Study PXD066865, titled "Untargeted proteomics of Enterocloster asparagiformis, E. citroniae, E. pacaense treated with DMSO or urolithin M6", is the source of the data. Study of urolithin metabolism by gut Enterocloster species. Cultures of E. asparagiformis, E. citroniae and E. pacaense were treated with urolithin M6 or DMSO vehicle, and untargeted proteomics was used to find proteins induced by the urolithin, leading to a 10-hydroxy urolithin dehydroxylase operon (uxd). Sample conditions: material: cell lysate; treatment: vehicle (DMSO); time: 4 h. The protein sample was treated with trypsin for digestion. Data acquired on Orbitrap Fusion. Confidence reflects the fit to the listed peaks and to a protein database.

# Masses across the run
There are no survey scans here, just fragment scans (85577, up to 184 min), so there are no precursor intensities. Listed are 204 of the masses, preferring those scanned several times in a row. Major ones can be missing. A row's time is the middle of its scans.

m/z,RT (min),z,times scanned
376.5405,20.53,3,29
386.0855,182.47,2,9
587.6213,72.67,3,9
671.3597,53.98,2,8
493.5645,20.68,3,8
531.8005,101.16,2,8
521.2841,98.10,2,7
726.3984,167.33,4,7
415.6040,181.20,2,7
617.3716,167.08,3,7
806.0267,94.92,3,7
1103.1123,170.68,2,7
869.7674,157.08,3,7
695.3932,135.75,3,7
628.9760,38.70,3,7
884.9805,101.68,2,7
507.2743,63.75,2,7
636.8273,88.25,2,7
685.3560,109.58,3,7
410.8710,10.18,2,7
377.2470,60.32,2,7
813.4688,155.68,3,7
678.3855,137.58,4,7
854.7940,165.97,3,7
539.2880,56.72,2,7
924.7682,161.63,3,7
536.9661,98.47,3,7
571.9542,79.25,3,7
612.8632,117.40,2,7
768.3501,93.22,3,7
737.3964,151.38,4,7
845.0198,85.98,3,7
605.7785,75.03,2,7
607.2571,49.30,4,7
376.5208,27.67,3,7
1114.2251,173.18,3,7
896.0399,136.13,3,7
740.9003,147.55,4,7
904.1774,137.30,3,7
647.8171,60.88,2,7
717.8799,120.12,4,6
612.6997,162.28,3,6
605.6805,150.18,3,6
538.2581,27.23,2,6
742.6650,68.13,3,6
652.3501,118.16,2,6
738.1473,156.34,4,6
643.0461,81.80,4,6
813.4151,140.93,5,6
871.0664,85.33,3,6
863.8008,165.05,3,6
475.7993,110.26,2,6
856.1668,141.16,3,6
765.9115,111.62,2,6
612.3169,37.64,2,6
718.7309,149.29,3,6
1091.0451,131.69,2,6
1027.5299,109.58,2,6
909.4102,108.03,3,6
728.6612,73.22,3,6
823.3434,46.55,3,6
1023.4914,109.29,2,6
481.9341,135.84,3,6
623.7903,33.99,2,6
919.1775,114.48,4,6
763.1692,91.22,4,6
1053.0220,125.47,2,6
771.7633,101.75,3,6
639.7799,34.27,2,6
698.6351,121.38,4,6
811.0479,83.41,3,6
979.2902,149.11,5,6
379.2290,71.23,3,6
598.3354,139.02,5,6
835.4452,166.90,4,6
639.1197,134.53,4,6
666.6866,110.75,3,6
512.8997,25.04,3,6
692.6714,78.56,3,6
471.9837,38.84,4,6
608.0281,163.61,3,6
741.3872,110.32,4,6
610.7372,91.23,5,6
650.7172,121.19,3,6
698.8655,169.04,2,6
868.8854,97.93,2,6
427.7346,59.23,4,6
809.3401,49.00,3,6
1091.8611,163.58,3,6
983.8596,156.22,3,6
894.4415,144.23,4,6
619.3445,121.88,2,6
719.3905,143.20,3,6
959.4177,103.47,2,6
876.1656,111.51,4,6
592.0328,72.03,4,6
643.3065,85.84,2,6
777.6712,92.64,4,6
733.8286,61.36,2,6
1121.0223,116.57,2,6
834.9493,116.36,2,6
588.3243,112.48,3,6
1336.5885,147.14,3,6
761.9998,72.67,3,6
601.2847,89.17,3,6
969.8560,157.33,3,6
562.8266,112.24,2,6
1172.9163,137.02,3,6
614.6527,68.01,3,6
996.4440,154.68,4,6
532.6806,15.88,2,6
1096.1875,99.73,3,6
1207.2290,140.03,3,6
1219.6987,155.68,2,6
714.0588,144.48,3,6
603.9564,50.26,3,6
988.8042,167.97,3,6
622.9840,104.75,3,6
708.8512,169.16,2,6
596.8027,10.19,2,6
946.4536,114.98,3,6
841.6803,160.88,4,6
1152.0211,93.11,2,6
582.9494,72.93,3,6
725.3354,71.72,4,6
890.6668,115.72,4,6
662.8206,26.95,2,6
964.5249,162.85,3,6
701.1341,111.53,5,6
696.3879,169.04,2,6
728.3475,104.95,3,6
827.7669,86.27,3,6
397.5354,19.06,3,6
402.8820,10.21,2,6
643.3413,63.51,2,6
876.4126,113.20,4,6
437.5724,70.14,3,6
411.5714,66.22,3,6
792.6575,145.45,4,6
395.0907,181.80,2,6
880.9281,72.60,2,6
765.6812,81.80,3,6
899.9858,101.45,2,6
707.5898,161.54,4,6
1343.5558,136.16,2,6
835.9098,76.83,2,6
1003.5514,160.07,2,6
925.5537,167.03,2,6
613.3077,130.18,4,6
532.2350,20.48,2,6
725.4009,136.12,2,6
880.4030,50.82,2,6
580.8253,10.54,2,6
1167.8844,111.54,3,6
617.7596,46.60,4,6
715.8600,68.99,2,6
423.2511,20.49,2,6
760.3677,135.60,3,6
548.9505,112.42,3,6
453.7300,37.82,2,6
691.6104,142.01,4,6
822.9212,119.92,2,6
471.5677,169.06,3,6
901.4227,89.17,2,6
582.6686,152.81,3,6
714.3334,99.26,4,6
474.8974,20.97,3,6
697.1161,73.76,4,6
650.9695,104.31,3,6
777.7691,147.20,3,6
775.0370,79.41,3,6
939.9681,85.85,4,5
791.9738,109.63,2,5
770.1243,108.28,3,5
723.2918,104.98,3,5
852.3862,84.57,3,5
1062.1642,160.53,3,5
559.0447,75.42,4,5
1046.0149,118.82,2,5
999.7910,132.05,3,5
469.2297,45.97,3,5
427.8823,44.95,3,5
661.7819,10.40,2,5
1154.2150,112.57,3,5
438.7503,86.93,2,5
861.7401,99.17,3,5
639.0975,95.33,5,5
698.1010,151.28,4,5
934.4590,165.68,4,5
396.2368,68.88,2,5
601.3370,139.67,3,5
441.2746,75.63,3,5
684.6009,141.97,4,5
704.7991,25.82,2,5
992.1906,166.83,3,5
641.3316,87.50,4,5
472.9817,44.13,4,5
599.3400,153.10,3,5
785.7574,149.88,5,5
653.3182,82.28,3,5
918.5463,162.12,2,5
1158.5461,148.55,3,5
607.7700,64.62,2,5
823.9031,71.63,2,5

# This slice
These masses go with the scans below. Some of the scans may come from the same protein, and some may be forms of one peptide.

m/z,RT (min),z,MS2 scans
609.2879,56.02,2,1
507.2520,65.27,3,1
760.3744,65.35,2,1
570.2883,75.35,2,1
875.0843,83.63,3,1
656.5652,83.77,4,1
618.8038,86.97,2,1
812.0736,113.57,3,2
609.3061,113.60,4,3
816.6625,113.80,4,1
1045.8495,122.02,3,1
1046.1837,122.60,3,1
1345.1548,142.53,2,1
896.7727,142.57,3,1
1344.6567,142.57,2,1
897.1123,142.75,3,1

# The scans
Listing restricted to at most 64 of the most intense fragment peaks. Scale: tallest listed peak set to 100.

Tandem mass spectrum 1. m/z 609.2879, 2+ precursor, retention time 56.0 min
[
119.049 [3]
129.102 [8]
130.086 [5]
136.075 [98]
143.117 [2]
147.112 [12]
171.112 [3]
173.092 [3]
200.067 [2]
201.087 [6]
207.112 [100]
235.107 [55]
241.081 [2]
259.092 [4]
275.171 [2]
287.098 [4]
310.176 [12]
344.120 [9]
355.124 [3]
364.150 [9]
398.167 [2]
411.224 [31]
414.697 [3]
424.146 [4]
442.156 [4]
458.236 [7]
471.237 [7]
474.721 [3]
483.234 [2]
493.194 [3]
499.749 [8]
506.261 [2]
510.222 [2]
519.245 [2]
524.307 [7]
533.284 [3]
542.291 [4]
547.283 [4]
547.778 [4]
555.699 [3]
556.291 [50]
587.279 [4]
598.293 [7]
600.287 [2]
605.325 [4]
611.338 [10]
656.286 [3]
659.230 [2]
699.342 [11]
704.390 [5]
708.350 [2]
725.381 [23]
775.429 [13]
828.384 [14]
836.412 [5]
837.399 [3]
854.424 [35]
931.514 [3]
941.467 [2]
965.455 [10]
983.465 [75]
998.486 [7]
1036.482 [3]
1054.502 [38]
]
Best hit: YAEENSITYK - 99%
Matched peaks: y1 = 147.112 | y2 = 310.176 | y3 = 411.224 | y4 = 524.307 | y5 = 611.338 | y6 = 725.381 | y7 = 854.424 | y8 = 983.465 | y9 = 1054.502 | b2 = 235.107 | b3 = 364.150 | b4 = 493.194 | y1-H2O = 129.102 | y1-NH3 = 130.086 | y6-NH3 = 708.350 | y7-H2O = 836.412 | y7-NH3 = 837.399 | y8-H2O = 965.455 | y8-H2O++ = 483.234 | y9-NH3++ = 519.245 | a2 = 207.112 | p-H2O++ = 600.287 | internal AE-CO = 173.092 | internal AE = 201.087 | internal EE-H2O = 241.081 | internal EE = 259.092 | Imm-Y = 136.075

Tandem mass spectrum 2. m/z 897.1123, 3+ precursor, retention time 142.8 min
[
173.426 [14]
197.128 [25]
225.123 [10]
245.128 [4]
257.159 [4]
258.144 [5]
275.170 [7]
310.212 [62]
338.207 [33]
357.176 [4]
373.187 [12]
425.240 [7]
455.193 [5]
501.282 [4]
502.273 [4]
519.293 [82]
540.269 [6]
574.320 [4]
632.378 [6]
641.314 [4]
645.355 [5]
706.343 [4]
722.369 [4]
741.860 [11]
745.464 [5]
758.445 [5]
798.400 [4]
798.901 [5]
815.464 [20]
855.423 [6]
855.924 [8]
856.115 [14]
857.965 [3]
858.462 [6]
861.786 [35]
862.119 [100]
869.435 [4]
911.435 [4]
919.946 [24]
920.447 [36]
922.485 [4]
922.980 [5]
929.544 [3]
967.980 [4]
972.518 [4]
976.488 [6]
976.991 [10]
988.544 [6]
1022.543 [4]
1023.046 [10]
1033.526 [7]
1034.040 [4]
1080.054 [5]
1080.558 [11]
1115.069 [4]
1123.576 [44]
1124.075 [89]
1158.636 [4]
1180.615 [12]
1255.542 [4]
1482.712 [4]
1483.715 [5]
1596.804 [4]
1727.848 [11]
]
Best hit: YYQPQEGTTDAYLETIGLAIEGGAK with an M+1 precursor - 70%
Matched peaks: y3 = 275.170 | y6 = 574.320 | y7 = 645.355 | y8 = 758.445 | y9 = 815.464 | y12 = 1158.636 | b3 = 455.193 | y3-H2O = 257.159 | y3-NH3 = 258.144

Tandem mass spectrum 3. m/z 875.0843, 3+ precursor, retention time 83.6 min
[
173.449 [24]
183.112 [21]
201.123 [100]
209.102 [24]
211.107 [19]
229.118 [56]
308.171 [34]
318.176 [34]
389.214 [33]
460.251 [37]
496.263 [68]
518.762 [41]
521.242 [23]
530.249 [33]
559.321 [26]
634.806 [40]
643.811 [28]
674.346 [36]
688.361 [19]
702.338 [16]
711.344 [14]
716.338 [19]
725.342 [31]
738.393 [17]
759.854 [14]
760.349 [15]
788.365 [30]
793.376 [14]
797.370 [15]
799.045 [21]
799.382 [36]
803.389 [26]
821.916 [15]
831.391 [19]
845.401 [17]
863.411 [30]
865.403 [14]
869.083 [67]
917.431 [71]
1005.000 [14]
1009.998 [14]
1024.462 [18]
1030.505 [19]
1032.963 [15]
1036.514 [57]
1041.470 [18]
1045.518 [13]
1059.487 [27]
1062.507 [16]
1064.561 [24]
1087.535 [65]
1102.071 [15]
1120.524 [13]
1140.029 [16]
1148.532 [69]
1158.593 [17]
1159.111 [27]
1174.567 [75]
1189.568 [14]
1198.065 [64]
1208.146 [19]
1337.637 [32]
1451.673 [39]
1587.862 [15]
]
Best hit: EVVGDDHIGHINYSGLNEDVAAGNK - 99%
Matched peaks: y3 = 318.176 | y4 = 389.214 | y5 = 460.251 | y6 = 559.321 | y7 = 674.346 | y8 = 803.389 | y9 = 917.431 | y10 = 1030.505 | y11 = 1087.535 | y12 = 1174.567 | y13 = 1337.637 | y14 = 1451.673 | y19++ = 1005.000 | y20++ = 1062.507 | y22++ = 1148.532 | y23++ = 1198.065 | y23+++ = 799.045 | b2 = 229.118 | b8 = 865.403 | b10 = 1059.487 | b10++ = 530.249 | b12++ = 643.811 | b13++ = 725.342 | b15++ = 797.370 | b19++ = 1032.963 | y22-NH3++ = 1140.029 | b2-H2O = 211.107 | b10-H2O = 1041.470 | b10-H2O++ = 521.242 | b12-H2O++ = 634.806 | b13-H2O++ = 716.338 | b14-H2O++ = 759.854 | b14-NH3++ = 760.349 | b15-H2O++ = 788.365 | b16-NH3++ = 845.401 | b19-NH3++ = 1024.462 | a2 = 201.123 | p-H2O+++ = 869.083 | internal HIG = 308.171 | y23+++ M+1 = 799.382

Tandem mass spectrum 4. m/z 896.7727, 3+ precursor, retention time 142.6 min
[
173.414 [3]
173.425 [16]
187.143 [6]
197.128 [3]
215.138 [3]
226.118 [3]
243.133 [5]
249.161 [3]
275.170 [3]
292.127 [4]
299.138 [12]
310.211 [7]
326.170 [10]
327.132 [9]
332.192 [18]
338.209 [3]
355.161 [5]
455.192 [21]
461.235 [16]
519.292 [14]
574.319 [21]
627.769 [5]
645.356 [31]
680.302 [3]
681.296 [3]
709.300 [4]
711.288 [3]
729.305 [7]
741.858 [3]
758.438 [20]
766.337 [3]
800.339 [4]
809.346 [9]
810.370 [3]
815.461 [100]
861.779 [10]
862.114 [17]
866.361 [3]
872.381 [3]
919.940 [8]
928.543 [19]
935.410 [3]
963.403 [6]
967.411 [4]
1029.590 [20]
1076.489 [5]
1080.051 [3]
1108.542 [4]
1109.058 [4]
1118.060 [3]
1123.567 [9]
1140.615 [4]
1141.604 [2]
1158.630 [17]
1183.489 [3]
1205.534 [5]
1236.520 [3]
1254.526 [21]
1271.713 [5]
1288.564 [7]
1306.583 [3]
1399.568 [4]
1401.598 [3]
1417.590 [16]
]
Best hit: YYQPQEGTTDAYLETIGLAIEGGAK - 99%
Matched peaks: y3 = 275.170 | y4 = 332.192 | y5 = 461.235 | y6 = 574.319 | y7 = 645.356 | y8 = 758.438 | y9 = 815.461 | y10 = 928.543 | y11 = 1029.590 | y12 = 1158.630 | y13 = 1271.713 | b2 = 327.132 | b3 = 455.192 | b5 = 680.302 | b6 = 809.346 | b7 = 866.361 | b8 = 967.411 | b10 = 1183.489 | b11 = 1254.526 | b12 = 1417.590 | y12-H2O = 1140.615 | y12-NH3 = 1141.604 | y22-H2O++ = 1108.542 | y22-NH3++ = 1109.058 | b11-H2O = 1236.520 | b12-H2O = 1399.568 | a2 = 299.138 | internal TI-CO = 187.143 | internal TI-H2O = 197.128 | internal TI = 215.138 | internal QP = 226.118 | internal LE = 243.133 | internal YQ = 292.127 | internal PQE = 355.161

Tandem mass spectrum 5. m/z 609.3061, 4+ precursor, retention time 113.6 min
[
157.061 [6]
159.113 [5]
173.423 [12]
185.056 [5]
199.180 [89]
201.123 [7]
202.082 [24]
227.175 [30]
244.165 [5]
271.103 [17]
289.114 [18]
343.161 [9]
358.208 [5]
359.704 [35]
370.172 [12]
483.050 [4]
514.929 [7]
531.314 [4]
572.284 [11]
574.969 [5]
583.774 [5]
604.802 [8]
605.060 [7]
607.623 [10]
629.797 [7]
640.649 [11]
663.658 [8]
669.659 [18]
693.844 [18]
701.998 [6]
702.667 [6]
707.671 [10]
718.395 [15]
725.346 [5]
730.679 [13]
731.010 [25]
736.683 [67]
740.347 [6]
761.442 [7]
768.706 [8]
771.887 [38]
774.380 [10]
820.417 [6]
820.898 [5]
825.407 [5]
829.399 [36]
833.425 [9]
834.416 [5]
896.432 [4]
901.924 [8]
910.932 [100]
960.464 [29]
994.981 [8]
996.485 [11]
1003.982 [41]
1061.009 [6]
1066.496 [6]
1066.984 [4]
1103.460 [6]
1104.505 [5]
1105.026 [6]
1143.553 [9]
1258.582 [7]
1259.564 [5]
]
Best hit: LLSNSVYDGVKDFYDGRFPGGK - 99%
Matched peaks: y4 = 358.208 | y7 = 718.395 | y7++ = 359.704 | y8 = 833.425 | y9 = 996.485 | y10 = 1143.553 | y10++ = 572.284 | y11 = 1258.582 | y11++ = 629.797 | y12++ = 693.844 | y14++ = 771.887 | y14+++ = 514.929 | y15++ = 829.399 | y16++ = 910.932 | y16+++ = 607.623 | y17++ = 960.464 | y17+++ = 640.649 | y18++ = 1003.982 | y18+++ = 669.659 | y19++ = 1061.009 | y19+++ = 707.671 | y20++ = 1104.505 | y20+++ = 736.683 | y21+++ = 774.380 | b2 = 227.175 | b19+++ = 725.346 | y15-NH3++ = 820.898 | y16-H2O++ = 901.924 | y18-H2O++ = 994.981 | a2 = 199.180 | p-H2O++++ = 604.802 | internal LS = 201.123 | internal SN = 202.082 | internal SNS-H2O = 271.103 | internal SNS = 289.114

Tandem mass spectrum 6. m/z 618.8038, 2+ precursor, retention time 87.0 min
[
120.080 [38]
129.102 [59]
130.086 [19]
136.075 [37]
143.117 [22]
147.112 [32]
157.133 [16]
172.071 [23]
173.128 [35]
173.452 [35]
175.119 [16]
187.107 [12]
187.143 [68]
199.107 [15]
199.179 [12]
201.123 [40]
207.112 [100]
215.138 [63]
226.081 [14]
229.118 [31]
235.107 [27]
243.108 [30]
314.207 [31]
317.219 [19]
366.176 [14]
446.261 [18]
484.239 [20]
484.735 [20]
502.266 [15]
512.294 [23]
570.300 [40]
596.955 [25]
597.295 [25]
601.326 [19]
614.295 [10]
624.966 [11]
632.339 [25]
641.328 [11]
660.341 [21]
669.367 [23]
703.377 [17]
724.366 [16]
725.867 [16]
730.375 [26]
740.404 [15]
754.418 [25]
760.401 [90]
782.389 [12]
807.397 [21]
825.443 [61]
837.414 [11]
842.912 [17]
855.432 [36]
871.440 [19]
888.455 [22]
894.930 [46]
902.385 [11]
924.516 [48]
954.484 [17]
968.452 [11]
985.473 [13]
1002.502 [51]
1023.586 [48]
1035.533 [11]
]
Best hit: SFNQGAWEGLK - 99%
Matched peaks: y1 = 147.112 | y3 = 317.219 | y4 = 446.261 | y5 = 632.339 | y6 = 703.377 | y7 = 760.401 | y8 = 888.455 | y9 = 1002.502 | b2 = 235.107 | y1-H2O = 129.102 | y1-NH3 = 130.086 | y8-NH3 = 871.440 | y9-NH3 = 985.473 | b8-H2O = 902.385 | a2 = 207.112 | Imm-F = 120.080

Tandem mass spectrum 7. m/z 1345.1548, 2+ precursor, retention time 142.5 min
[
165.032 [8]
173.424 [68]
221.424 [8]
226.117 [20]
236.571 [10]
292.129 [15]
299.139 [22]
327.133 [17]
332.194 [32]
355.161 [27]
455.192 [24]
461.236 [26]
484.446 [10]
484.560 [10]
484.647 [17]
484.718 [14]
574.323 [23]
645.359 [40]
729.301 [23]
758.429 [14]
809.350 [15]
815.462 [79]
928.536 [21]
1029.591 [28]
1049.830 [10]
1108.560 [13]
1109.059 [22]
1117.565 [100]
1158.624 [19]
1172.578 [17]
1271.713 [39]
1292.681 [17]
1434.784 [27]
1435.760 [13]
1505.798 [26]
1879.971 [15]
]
Best hit: YYQPQEGTTDAYLETIGLAIEGGAK with an M+1 precursor - 99%
Matched peaks: y4 = 332.194 | y5 = 461.236 | y6 = 574.323 | y7 = 645.359 | y8 = 758.429 | y9 = 815.462 | y10 = 928.536 | y11 = 1029.591 | y12 = 1158.624 | y13 = 1271.713 | y14 = 1434.784 | y15 = 1505.798 | y19 = 1879.971 | y22++ = 1117.565 | b2 = 327.133 | b3 = 455.192 | b6 = 809.350 | y22-H2O++ = 1108.560 | y22-NH3++ = 1109.059 | y23-H2O++ = 1172.578 | a2 = 299.139 | internal QP = 226.117 | internal YQ = 292.129 | internal PQE = 355.161

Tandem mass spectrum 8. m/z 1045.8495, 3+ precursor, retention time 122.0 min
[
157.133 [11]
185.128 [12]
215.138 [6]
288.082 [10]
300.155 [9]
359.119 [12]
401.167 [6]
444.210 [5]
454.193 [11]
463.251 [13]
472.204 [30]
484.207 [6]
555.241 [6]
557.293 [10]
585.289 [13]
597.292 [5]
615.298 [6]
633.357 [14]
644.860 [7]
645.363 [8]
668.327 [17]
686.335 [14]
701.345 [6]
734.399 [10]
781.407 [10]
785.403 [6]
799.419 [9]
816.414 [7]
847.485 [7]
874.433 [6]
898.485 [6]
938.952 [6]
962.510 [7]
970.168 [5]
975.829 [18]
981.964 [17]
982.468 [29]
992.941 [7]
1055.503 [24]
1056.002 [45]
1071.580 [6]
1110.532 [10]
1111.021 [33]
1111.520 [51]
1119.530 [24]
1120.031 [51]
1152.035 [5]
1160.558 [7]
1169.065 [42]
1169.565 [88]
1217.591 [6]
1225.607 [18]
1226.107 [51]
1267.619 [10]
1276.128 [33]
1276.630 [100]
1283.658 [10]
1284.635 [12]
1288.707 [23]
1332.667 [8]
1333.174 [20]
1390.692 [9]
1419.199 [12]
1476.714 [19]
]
Best hit: LADGDITLVQFSEDNNDPTKDLTGLTNTK - 99%
Matched peaks: y4 = 463.251 | y6 = 633.357 | y7 = 734.399 | y8 = 847.485 | y9 = 962.510 | y12 = 1288.707 | y12++ = 644.860 | y15++ = 816.414 | y18++ = 981.964 | y19++ = 1055.503 | y20++ = 1119.530 | y21++ = 1169.065 | y22++ = 1225.607 | y23++ = 1276.128 | y24++ = 1332.667 | b2 = 185.128 | b3 = 300.155 | b5 = 472.204 | b6 = 585.289 | b7 = 686.335 | b8 = 799.419 | b9 = 898.485 | y20-H2O++ = 1110.532 | y20-NH3++ = 1111.021 | y21-NH3++ = 1160.558 | y23-NH3++ = 1267.619 | b5-H2O = 454.193 | b7-H2O = 668.327 | b8-H2O = 781.407 | a2 = 157.133 | a5 = 444.210 | a6 = 557.293 | internal IT = 215.138 | internal DGD = 288.082 | internal EDN = 359.119 | internal DGDI = 401.167 | y12++ M+1 = 645.363 | y18++ M+1 = 982.468 | y19++ M+1 = 1056.002 | y20-NH3++ M+1 = 1111.520 | y20++ M+1 = 1120.031 | y21++ M+1 = 1169.565 | y22++ M+1 = 1226.107 | y24++ M+1 = 1333.174

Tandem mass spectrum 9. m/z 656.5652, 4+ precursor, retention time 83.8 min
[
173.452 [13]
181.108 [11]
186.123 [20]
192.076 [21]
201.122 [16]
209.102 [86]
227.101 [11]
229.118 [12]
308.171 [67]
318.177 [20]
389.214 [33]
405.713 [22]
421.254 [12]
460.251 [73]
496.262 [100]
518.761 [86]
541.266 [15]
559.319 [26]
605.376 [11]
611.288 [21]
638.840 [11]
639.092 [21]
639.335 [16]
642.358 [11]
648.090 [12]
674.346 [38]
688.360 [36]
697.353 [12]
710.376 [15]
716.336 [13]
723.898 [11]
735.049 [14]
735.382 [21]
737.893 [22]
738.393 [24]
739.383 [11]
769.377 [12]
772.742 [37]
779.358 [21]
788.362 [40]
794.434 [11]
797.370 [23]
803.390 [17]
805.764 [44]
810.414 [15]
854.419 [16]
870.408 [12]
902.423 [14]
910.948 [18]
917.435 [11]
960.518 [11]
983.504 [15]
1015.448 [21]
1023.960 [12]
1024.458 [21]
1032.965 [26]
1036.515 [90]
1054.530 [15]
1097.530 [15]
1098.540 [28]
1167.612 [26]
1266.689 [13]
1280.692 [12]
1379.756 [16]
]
The same neutral mass as scan 3, in a different charge state and at about the same time. The peaks in common include that scan's b19++, y3, y4, y5, y6, y7, y8 and y9.
Best hit: EVVGDDHIGHINYSGLNEDVAAGNK - 90%
Matched peaks: y3 = 318.177 | y4 = 389.214 | y5 = 460.251 | y6 = 559.319 | y7 = 674.346 | y8 = 803.390 | y9 = 917.435 | b2 = 229.118 | b15++ = 797.370 | b19++ = 1032.965 | b23+++ = 788.362 | b13-H2O++ = 716.336 | b17-NH3++ = 902.423 | b19-H2O++ = 1023.960 | b19-NH3++ = 1024.458 | a2 = 201.122 | internal HIG = 308.171 | internal IGHI = 421.254

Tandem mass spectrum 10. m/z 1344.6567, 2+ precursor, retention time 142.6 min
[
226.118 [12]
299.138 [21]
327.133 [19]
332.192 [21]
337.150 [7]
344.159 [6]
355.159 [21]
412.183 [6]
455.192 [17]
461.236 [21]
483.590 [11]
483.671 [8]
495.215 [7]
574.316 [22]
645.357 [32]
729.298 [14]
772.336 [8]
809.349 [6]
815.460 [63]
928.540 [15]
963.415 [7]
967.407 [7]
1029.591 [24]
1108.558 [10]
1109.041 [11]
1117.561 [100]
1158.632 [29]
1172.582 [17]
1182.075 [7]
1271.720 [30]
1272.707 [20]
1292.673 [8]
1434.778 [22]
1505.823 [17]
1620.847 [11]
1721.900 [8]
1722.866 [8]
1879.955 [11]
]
The same neutral mass as scan 4, at another charge and at about the same time. The peaks in common include that scan's y5, y6, y7, y9, y10, y11, y12 and y13.
Best hit: YYQPQEGTTDAYLETIGLAIEGGAK - 99%
Matched peaks: y4 = 332.192 | y5 = 461.236 | y6 = 574.316 | y7 = 645.357 | y9 = 815.460 | y10 = 928.540 | y11 = 1029.591 | y12 = 1158.632 | y13 = 1271.720 | y14 = 1434.778 | y15 = 1505.823 | y16 = 1620.847 | y17 = 1721.900 | y19 = 1879.955 | y22++ = 1117.561 | b2 = 327.133 | b3 = 455.192 | b6 = 809.349 | b8 = 967.407 | y22-H2O++ = 1108.558 | y22-NH3++ = 1109.041 | y23-H2O++ = 1172.582 | a2 = 299.138 | internal QP = 226.118 | internal PQE-H2O = 337.150 | internal PQE = 355.159 | internal PQEG = 412.183

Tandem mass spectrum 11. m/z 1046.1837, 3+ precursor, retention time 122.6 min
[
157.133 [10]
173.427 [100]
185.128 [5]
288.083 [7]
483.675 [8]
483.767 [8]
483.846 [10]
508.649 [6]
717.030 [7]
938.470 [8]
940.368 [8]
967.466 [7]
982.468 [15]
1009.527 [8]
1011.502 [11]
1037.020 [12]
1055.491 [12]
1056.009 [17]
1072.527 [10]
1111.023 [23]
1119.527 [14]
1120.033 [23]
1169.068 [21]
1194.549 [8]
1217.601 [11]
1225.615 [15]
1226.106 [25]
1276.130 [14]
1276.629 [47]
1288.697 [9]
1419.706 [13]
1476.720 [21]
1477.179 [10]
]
Best hit: LADGDITLVQFSEDNNDPTKDLTGLTNTK with an M+1 precursor - 90%
Matched peaks: y12 = 1288.697 | y19++ = 1055.491 | y20++ = 1119.527 | y21++ = 1169.068 | y22++ = 1225.615 | y23++ = 1276.130 | b2 = 185.128 | y20-NH3++ = 1111.023 | b10-NH3 = 1009.527 | a2 = 157.133 | internal DGD = 288.083 | y20++ M+1 = 1120.033 | y23++ M+1 = 1276.629

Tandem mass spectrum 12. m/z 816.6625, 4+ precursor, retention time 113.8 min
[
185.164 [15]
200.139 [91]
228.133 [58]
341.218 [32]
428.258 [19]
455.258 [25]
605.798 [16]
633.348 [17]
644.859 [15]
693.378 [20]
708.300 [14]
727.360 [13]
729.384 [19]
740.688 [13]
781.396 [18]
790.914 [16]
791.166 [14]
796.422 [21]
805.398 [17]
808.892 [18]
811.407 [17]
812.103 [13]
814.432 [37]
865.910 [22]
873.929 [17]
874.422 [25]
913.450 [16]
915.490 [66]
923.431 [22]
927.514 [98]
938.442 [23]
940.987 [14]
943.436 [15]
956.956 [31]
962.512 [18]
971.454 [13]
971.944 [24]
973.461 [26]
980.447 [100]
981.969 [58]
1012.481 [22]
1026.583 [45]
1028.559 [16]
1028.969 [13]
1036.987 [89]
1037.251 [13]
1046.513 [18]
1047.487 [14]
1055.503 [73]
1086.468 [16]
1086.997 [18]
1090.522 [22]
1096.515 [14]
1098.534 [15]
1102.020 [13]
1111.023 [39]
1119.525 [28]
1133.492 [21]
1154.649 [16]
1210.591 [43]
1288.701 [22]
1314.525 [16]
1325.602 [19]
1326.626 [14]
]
Compared with scan 8, this peptide measures about 128.09 Da heavier. Shared peaks include that scan's y6, y9, y12, y12++, y18++, y19++ and y20++. Shifted by that mass: scan 8's b3 to 428.258 (b4 here), b7 to 814.432 (b8 here), b8 to 927.514 (b9 here), b9 to 1026.583 (b10 here).
Best hit: KLADGDITLVQFSEDNNDPTKDLTGLTNTK - 90%
Matched peaks: y6 = 633.348 | y9 = 962.512 | y12 = 1288.701 | y12++ = 644.859 | y17++ = 938.442 | y18++ = 981.969 | y19++ = 1055.503 | y20++ = 1119.525 | b4 = 428.258 | b8 = 814.432 | b9 = 927.514 | b10 = 1026.583 | b11 = 1154.649 | b16++ = 873.929 | b19++ = 1036.987 | y13-H2O++ = 693.378 | y18-NH3++ = 973.461 | y19-H2O++ = 1046.513 | y20-NH3++ = 1111.023 | b8-H2O = 796.422 | b9-H2O++ = 455.258 | internal VQ-CO = 200.139 | internal VQ = 228.133 | internal LVQ = 341.218

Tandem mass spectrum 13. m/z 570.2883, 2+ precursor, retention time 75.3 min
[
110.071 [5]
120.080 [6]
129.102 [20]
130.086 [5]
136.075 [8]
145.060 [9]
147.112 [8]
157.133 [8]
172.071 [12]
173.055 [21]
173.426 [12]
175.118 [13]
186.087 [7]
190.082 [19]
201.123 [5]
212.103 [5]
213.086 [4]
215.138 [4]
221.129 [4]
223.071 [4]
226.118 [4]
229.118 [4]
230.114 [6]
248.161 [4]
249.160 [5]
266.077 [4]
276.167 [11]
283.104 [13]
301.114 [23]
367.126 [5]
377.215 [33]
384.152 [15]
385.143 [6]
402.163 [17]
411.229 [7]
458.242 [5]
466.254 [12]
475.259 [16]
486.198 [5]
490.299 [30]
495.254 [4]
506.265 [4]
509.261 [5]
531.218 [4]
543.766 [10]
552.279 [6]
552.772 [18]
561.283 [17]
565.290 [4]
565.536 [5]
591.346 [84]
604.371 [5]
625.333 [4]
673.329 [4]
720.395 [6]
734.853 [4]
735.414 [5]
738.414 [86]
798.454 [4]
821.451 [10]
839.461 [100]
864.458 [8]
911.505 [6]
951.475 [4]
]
Best hit: DGQTFTLTTR - 99%
Matched peaks: y1 = 175.118 | y2 = 276.167 | y3 = 377.215 | y4 = 490.299 | y5 = 591.346 | y6 = 738.414 | y7 = 839.461 | b2 = 173.055 | b3 = 301.114 | b4 = 402.163 | y7-H2O = 821.451 | y7-H2O++ = 411.229 | y8-H2O++ = 475.259 | b3-H2O = 283.104 | b4-H2O = 384.152 | b5-H2O = 531.218 | a2 = 145.060 | p-H2O++ = 561.283 | internal GQ = 186.087 | internal QT-H2O = 212.103 | internal TL = 215.138 | internal QT = 230.114 | Imm-F = 120.080

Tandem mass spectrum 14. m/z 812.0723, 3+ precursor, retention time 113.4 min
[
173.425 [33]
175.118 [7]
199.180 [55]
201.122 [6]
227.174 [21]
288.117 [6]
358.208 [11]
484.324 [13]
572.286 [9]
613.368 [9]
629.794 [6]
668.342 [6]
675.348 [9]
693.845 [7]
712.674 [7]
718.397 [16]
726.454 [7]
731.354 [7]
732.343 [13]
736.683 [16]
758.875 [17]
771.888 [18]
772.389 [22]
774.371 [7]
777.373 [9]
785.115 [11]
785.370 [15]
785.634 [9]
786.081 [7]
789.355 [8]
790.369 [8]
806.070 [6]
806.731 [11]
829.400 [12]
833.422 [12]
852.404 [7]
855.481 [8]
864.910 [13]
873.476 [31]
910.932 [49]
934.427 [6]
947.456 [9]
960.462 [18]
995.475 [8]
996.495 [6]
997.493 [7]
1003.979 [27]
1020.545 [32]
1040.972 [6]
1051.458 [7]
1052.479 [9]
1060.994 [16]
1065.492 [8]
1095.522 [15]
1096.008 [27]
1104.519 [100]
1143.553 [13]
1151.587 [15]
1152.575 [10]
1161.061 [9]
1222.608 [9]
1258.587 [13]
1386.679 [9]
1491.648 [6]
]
The same neutral mass as scan 5, at another charge and at about the same time. Recurring here: that scan's y15++, y16++, y17++, y18++, y19++, y20++, y20+++ and y21+++.
Best hit: LLSNSVYDGVKDFYDGRFPGGK - 99%
Matched peaks: y4 = 358.208 | y7 = 718.397 | y8 = 833.422 | y9 = 996.495 | y10 = 1143.553 | y10++ = 572.286 | y11 = 1258.587 | y11++ = 629.794 | y12 = 1386.679 | y12++ = 693.845 | y14++ = 771.888 | y15++ = 829.400 | y16++ = 910.932 | y17++ = 960.462 | y18++ = 1003.979 | y19++ = 1060.994 | y20++ = 1104.519 | y20+++ = 736.683 | y21++ = 1161.061 | y21+++ = 774.371 | b2 = 227.174 | y18-NH3++ = 995.475 | y19-NH3++ = 1052.479 | y20-H2O++ = 1095.522 | y20-NH3++ = 1096.008 | a2 = 199.180 | p-H2O+++ = 806.070 | internal LS = 201.122 | y14++ M+1 = 772.389 | y9 M+1 = 997.493

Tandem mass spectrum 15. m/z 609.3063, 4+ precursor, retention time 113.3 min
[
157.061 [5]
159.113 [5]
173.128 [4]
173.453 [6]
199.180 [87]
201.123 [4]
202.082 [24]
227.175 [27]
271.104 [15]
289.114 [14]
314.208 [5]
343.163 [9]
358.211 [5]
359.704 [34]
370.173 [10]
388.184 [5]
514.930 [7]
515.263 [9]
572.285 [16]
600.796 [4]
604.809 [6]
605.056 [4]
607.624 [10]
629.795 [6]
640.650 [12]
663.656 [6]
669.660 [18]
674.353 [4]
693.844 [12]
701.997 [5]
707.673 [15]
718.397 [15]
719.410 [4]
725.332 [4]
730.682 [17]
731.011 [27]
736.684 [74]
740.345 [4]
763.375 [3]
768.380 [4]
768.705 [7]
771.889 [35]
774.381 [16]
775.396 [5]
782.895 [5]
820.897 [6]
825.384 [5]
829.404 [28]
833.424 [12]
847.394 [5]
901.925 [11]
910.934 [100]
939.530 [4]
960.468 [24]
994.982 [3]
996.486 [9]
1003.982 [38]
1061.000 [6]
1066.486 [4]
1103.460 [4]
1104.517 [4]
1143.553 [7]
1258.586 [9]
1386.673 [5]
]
The same precursor as scan 5 and at about the same time. The peaks in common include that scan's y17+++, y18++, y18+++, y19++, y19+++, y20++, y20+++ and y21+++.
Best hit: LLSNSVYDGVKDFYDGRFPGGK - 99%
Matched peaks: y4 = 358.211 | y7 = 718.397 | y7++ = 359.704 | y8 = 833.424 | y9 = 996.486 | y10 = 1143.553 | y10++ = 572.285 | y11 = 1258.586 | y11++ = 629.795 | y12 = 1386.673 | y12++ = 693.844 | y14++ = 771.889 | y14+++ = 514.930 | y15++ = 829.404 | y16++ = 910.934 | y16+++ = 607.624 | y17++ = 960.468 | y17+++ = 640.650 | y18++ = 1003.982 | y18+++ = 669.660 | y19++ = 1061.000 | y19+++ = 707.673 | y20++ = 1104.517 | y20+++ = 736.684 | y21+++ = 774.381 | b2 = 227.175 | b3 = 314.208 | b21+++ = 763.375 | y15-NH3++ = 820.897 | y16-H2O++ = 901.925 | y18-H2O++ = 994.982 | a2 = 199.180 | p-H2O++++ = 604.809 | p-NH3++++ = 605.056 | internal LS-CO = 173.128 | internal LS = 201.123 | internal SN = 202.082 | internal SNS-H2O = 271.104 | internal SNS = 289.114 | internal SNSV = 388.184 | y14+++ M+1 = 515.263

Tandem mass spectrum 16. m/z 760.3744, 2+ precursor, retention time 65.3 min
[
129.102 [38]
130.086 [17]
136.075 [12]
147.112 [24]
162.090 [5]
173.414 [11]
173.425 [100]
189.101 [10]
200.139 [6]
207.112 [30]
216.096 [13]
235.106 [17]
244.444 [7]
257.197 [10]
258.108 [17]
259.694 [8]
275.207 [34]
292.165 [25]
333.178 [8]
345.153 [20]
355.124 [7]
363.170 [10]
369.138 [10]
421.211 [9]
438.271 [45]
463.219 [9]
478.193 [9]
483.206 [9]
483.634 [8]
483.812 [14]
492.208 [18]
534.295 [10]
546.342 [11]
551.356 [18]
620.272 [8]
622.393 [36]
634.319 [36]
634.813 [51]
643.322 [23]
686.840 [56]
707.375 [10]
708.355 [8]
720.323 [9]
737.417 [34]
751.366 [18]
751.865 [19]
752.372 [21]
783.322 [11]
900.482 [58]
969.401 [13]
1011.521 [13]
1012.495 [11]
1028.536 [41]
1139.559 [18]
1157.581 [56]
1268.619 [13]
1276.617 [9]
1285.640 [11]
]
Best hit: FSQEQYDAIYKK - 99%
Matched peaks: y1 = 147.112 | y2 = 275.207 | y3 = 438.271 | y4 = 551.356 | y5 = 622.393 | y6 = 737.417 | y7 = 900.482 | y8 = 1028.536 | y9 = 1157.581 | y10 = 1285.640 | y10++ = 643.322 | y11++ = 686.840 | b2 = 235.106 | b3 = 363.170 | b4 = 492.208 | b5 = 620.272 | b6 = 783.322 | b8 = 969.401 | y1-H2O = 129.102 | y1-NH3 = 130.086 | y2-H2O = 257.197 | y8-NH3 = 1011.521 | y9-H2O = 1139.559 | y10-NH3 = 1268.619 | y10-H2O++ = 634.319 | y10-NH3++ = 634.813 | b3-H2O = 345.153 | a2 = 207.112 | p-H2O++ = 751.366 | p-NH3++ = 751.865 | internal SQ = 216.096 | internal QE = 258.108 | internal YK = 292.165 | internal YDAI = 463.219 | internal QYDA = 478.193 | Imm-Y = 136.075 | p-NH3++ M+1 = 752.372

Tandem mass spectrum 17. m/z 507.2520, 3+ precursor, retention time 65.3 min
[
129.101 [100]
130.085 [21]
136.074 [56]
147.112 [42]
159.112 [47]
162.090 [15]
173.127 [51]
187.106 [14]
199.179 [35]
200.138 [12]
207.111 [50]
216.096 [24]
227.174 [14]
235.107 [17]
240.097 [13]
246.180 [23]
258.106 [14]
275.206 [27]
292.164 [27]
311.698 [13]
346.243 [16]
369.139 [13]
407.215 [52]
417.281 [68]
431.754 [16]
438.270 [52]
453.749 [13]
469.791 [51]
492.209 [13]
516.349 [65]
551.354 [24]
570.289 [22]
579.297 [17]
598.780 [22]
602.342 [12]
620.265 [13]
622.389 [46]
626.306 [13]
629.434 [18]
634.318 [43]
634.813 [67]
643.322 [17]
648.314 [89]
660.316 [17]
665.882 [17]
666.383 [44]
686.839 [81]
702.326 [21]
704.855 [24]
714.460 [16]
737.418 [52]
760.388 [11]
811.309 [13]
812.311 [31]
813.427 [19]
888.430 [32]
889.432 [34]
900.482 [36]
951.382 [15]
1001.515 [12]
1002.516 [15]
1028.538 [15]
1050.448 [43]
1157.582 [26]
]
The same neutral mass as scan 16, at another charge and at about the same time. The peaks in common include that scan's y4, y5, y6, y7, y8, y9, y10++ and y11++.
Best hit: FSQEQYDAIYKK - 99%
Matched peaks: y1 = 147.112 | y2 = 275.206 | y3 = 438.270 | y4 = 551.354 | y5 = 622.389 | y5++ = 311.698 | y6 = 737.418 | y7 = 900.482 | y8 = 1028.538 | y9 = 1157.582 | y9++ = 579.297 | y10++ = 643.322 | y11++ = 686.839 | b2 = 235.107 | b4 = 492.209 | b5 = 620.265 | y1-H2O = 129.101 | y1-NH3 = 130.085 | y9-H2O++ = 570.289 | y10-H2O++ = 634.318 | y10-NH3++ = 634.813 | b8-H2O = 951.382 | a2 = 207.111 | Imm-Y = 136.074
Probably mixed in: SVKELSDELVAAKK, 3+, precursor 506.29. Ions: b2 = 187.106 | y3 = 346.243 | y4 = 417.281 | y5 = 516.349 | y6 = 629.434 | b8 = 888.430 | b9 = 1001.515

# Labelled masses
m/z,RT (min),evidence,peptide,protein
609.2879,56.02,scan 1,YAEENSITYK,BMP family ABC transporter substrate-binding protein (A0ABV1DCK1)
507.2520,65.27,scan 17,FSQEQYDAIYKK,BMP family ABC transporter substrate-binding protein (A0ABV1DCK1)
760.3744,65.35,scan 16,FSQEQYDAIYKK,BMP family ABC transporter substrate-binding protein (A0ABV1DCK1)
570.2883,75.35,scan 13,DGQTFTLTTR,pyk
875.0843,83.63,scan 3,EVVGDDHIGHINYSGLNEDVAAGNK,pyk
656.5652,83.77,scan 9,EVVGDDHIGHINYSGLNEDVAAGNK,pyk
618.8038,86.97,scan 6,SFNQGAWEGLK,BMP family ABC transporter substrate-binding protein (A0ABV1DCK1)
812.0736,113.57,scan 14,LLSNSVYDGVKDFYDGRFPGGK,BMP family ABC transporter substrate-binding protein (A0ABV1DCK1)
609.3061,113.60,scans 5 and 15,LLSNSVYDGVKDFYDGRFPGGK,BMP family ABC transporter substrate-binding protein (A0ABV1DCK1)
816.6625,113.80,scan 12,KLADGDITLVQFSEDNNDPTKDLTGLTNTK,BMP family ABC transporter substrate-binding protein (A0ABV1DCK1)
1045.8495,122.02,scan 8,LADGDITLVQFSEDNNDPTKDLTGLTNTK,BMP family ABC transporter substrate-binding protein (A0ABV1DCK1)
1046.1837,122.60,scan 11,LADGDITLVQFSEDNNDPTKDLTGLTNTK with an M+1 precursor,BMP family ABC transporter substrate-binding protein (A0ABV1DCK1)
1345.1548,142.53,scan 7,YYQPQEGTTDAYLETIGLAIEGGAK with an M+1 precursor,BMP family ABC transporter substrate-binding protein (A0ABV1DCK1)
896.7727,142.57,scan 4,YYQPQEGTTDAYLETIGLAIEGGAK,BMP family ABC transporter substrate-binding protein (A0ABV1DCK1)
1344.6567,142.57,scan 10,YYQPQEGTTDAYLETIGLAIEGGAK,BMP family ABC transporter substrate-binding protein (A0ABV1DCK1)
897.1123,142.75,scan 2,YYQPQEGTTDAYLETIGLAIEGGAK with an M+1 precursor (uncertain),"BMP family ABC transporter substrate-binding protein (A0ABV1DCK1), if the peptide is right"

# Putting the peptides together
- Scans 1, 4, 5, 6, 7, 8, 10, 11, 12, 14, 15, 16 and 17: 7 peptides of BMP family ABC transporter substrate-binding protein (WMQ36_22430, A0ABV1DCK1, Enterocloster hominis). These scans cover residues 80-90, 92-126, 305-326 and 349-389 of its 394 residues. Scan 2 may belong here too.
- Scans 3, 9 and 13: 2 peptides of Pyruvate kinase (pyk, C0CWU7, [Clostridium] asparagiforme). These scans cover residues 87-121 of its 478 residues.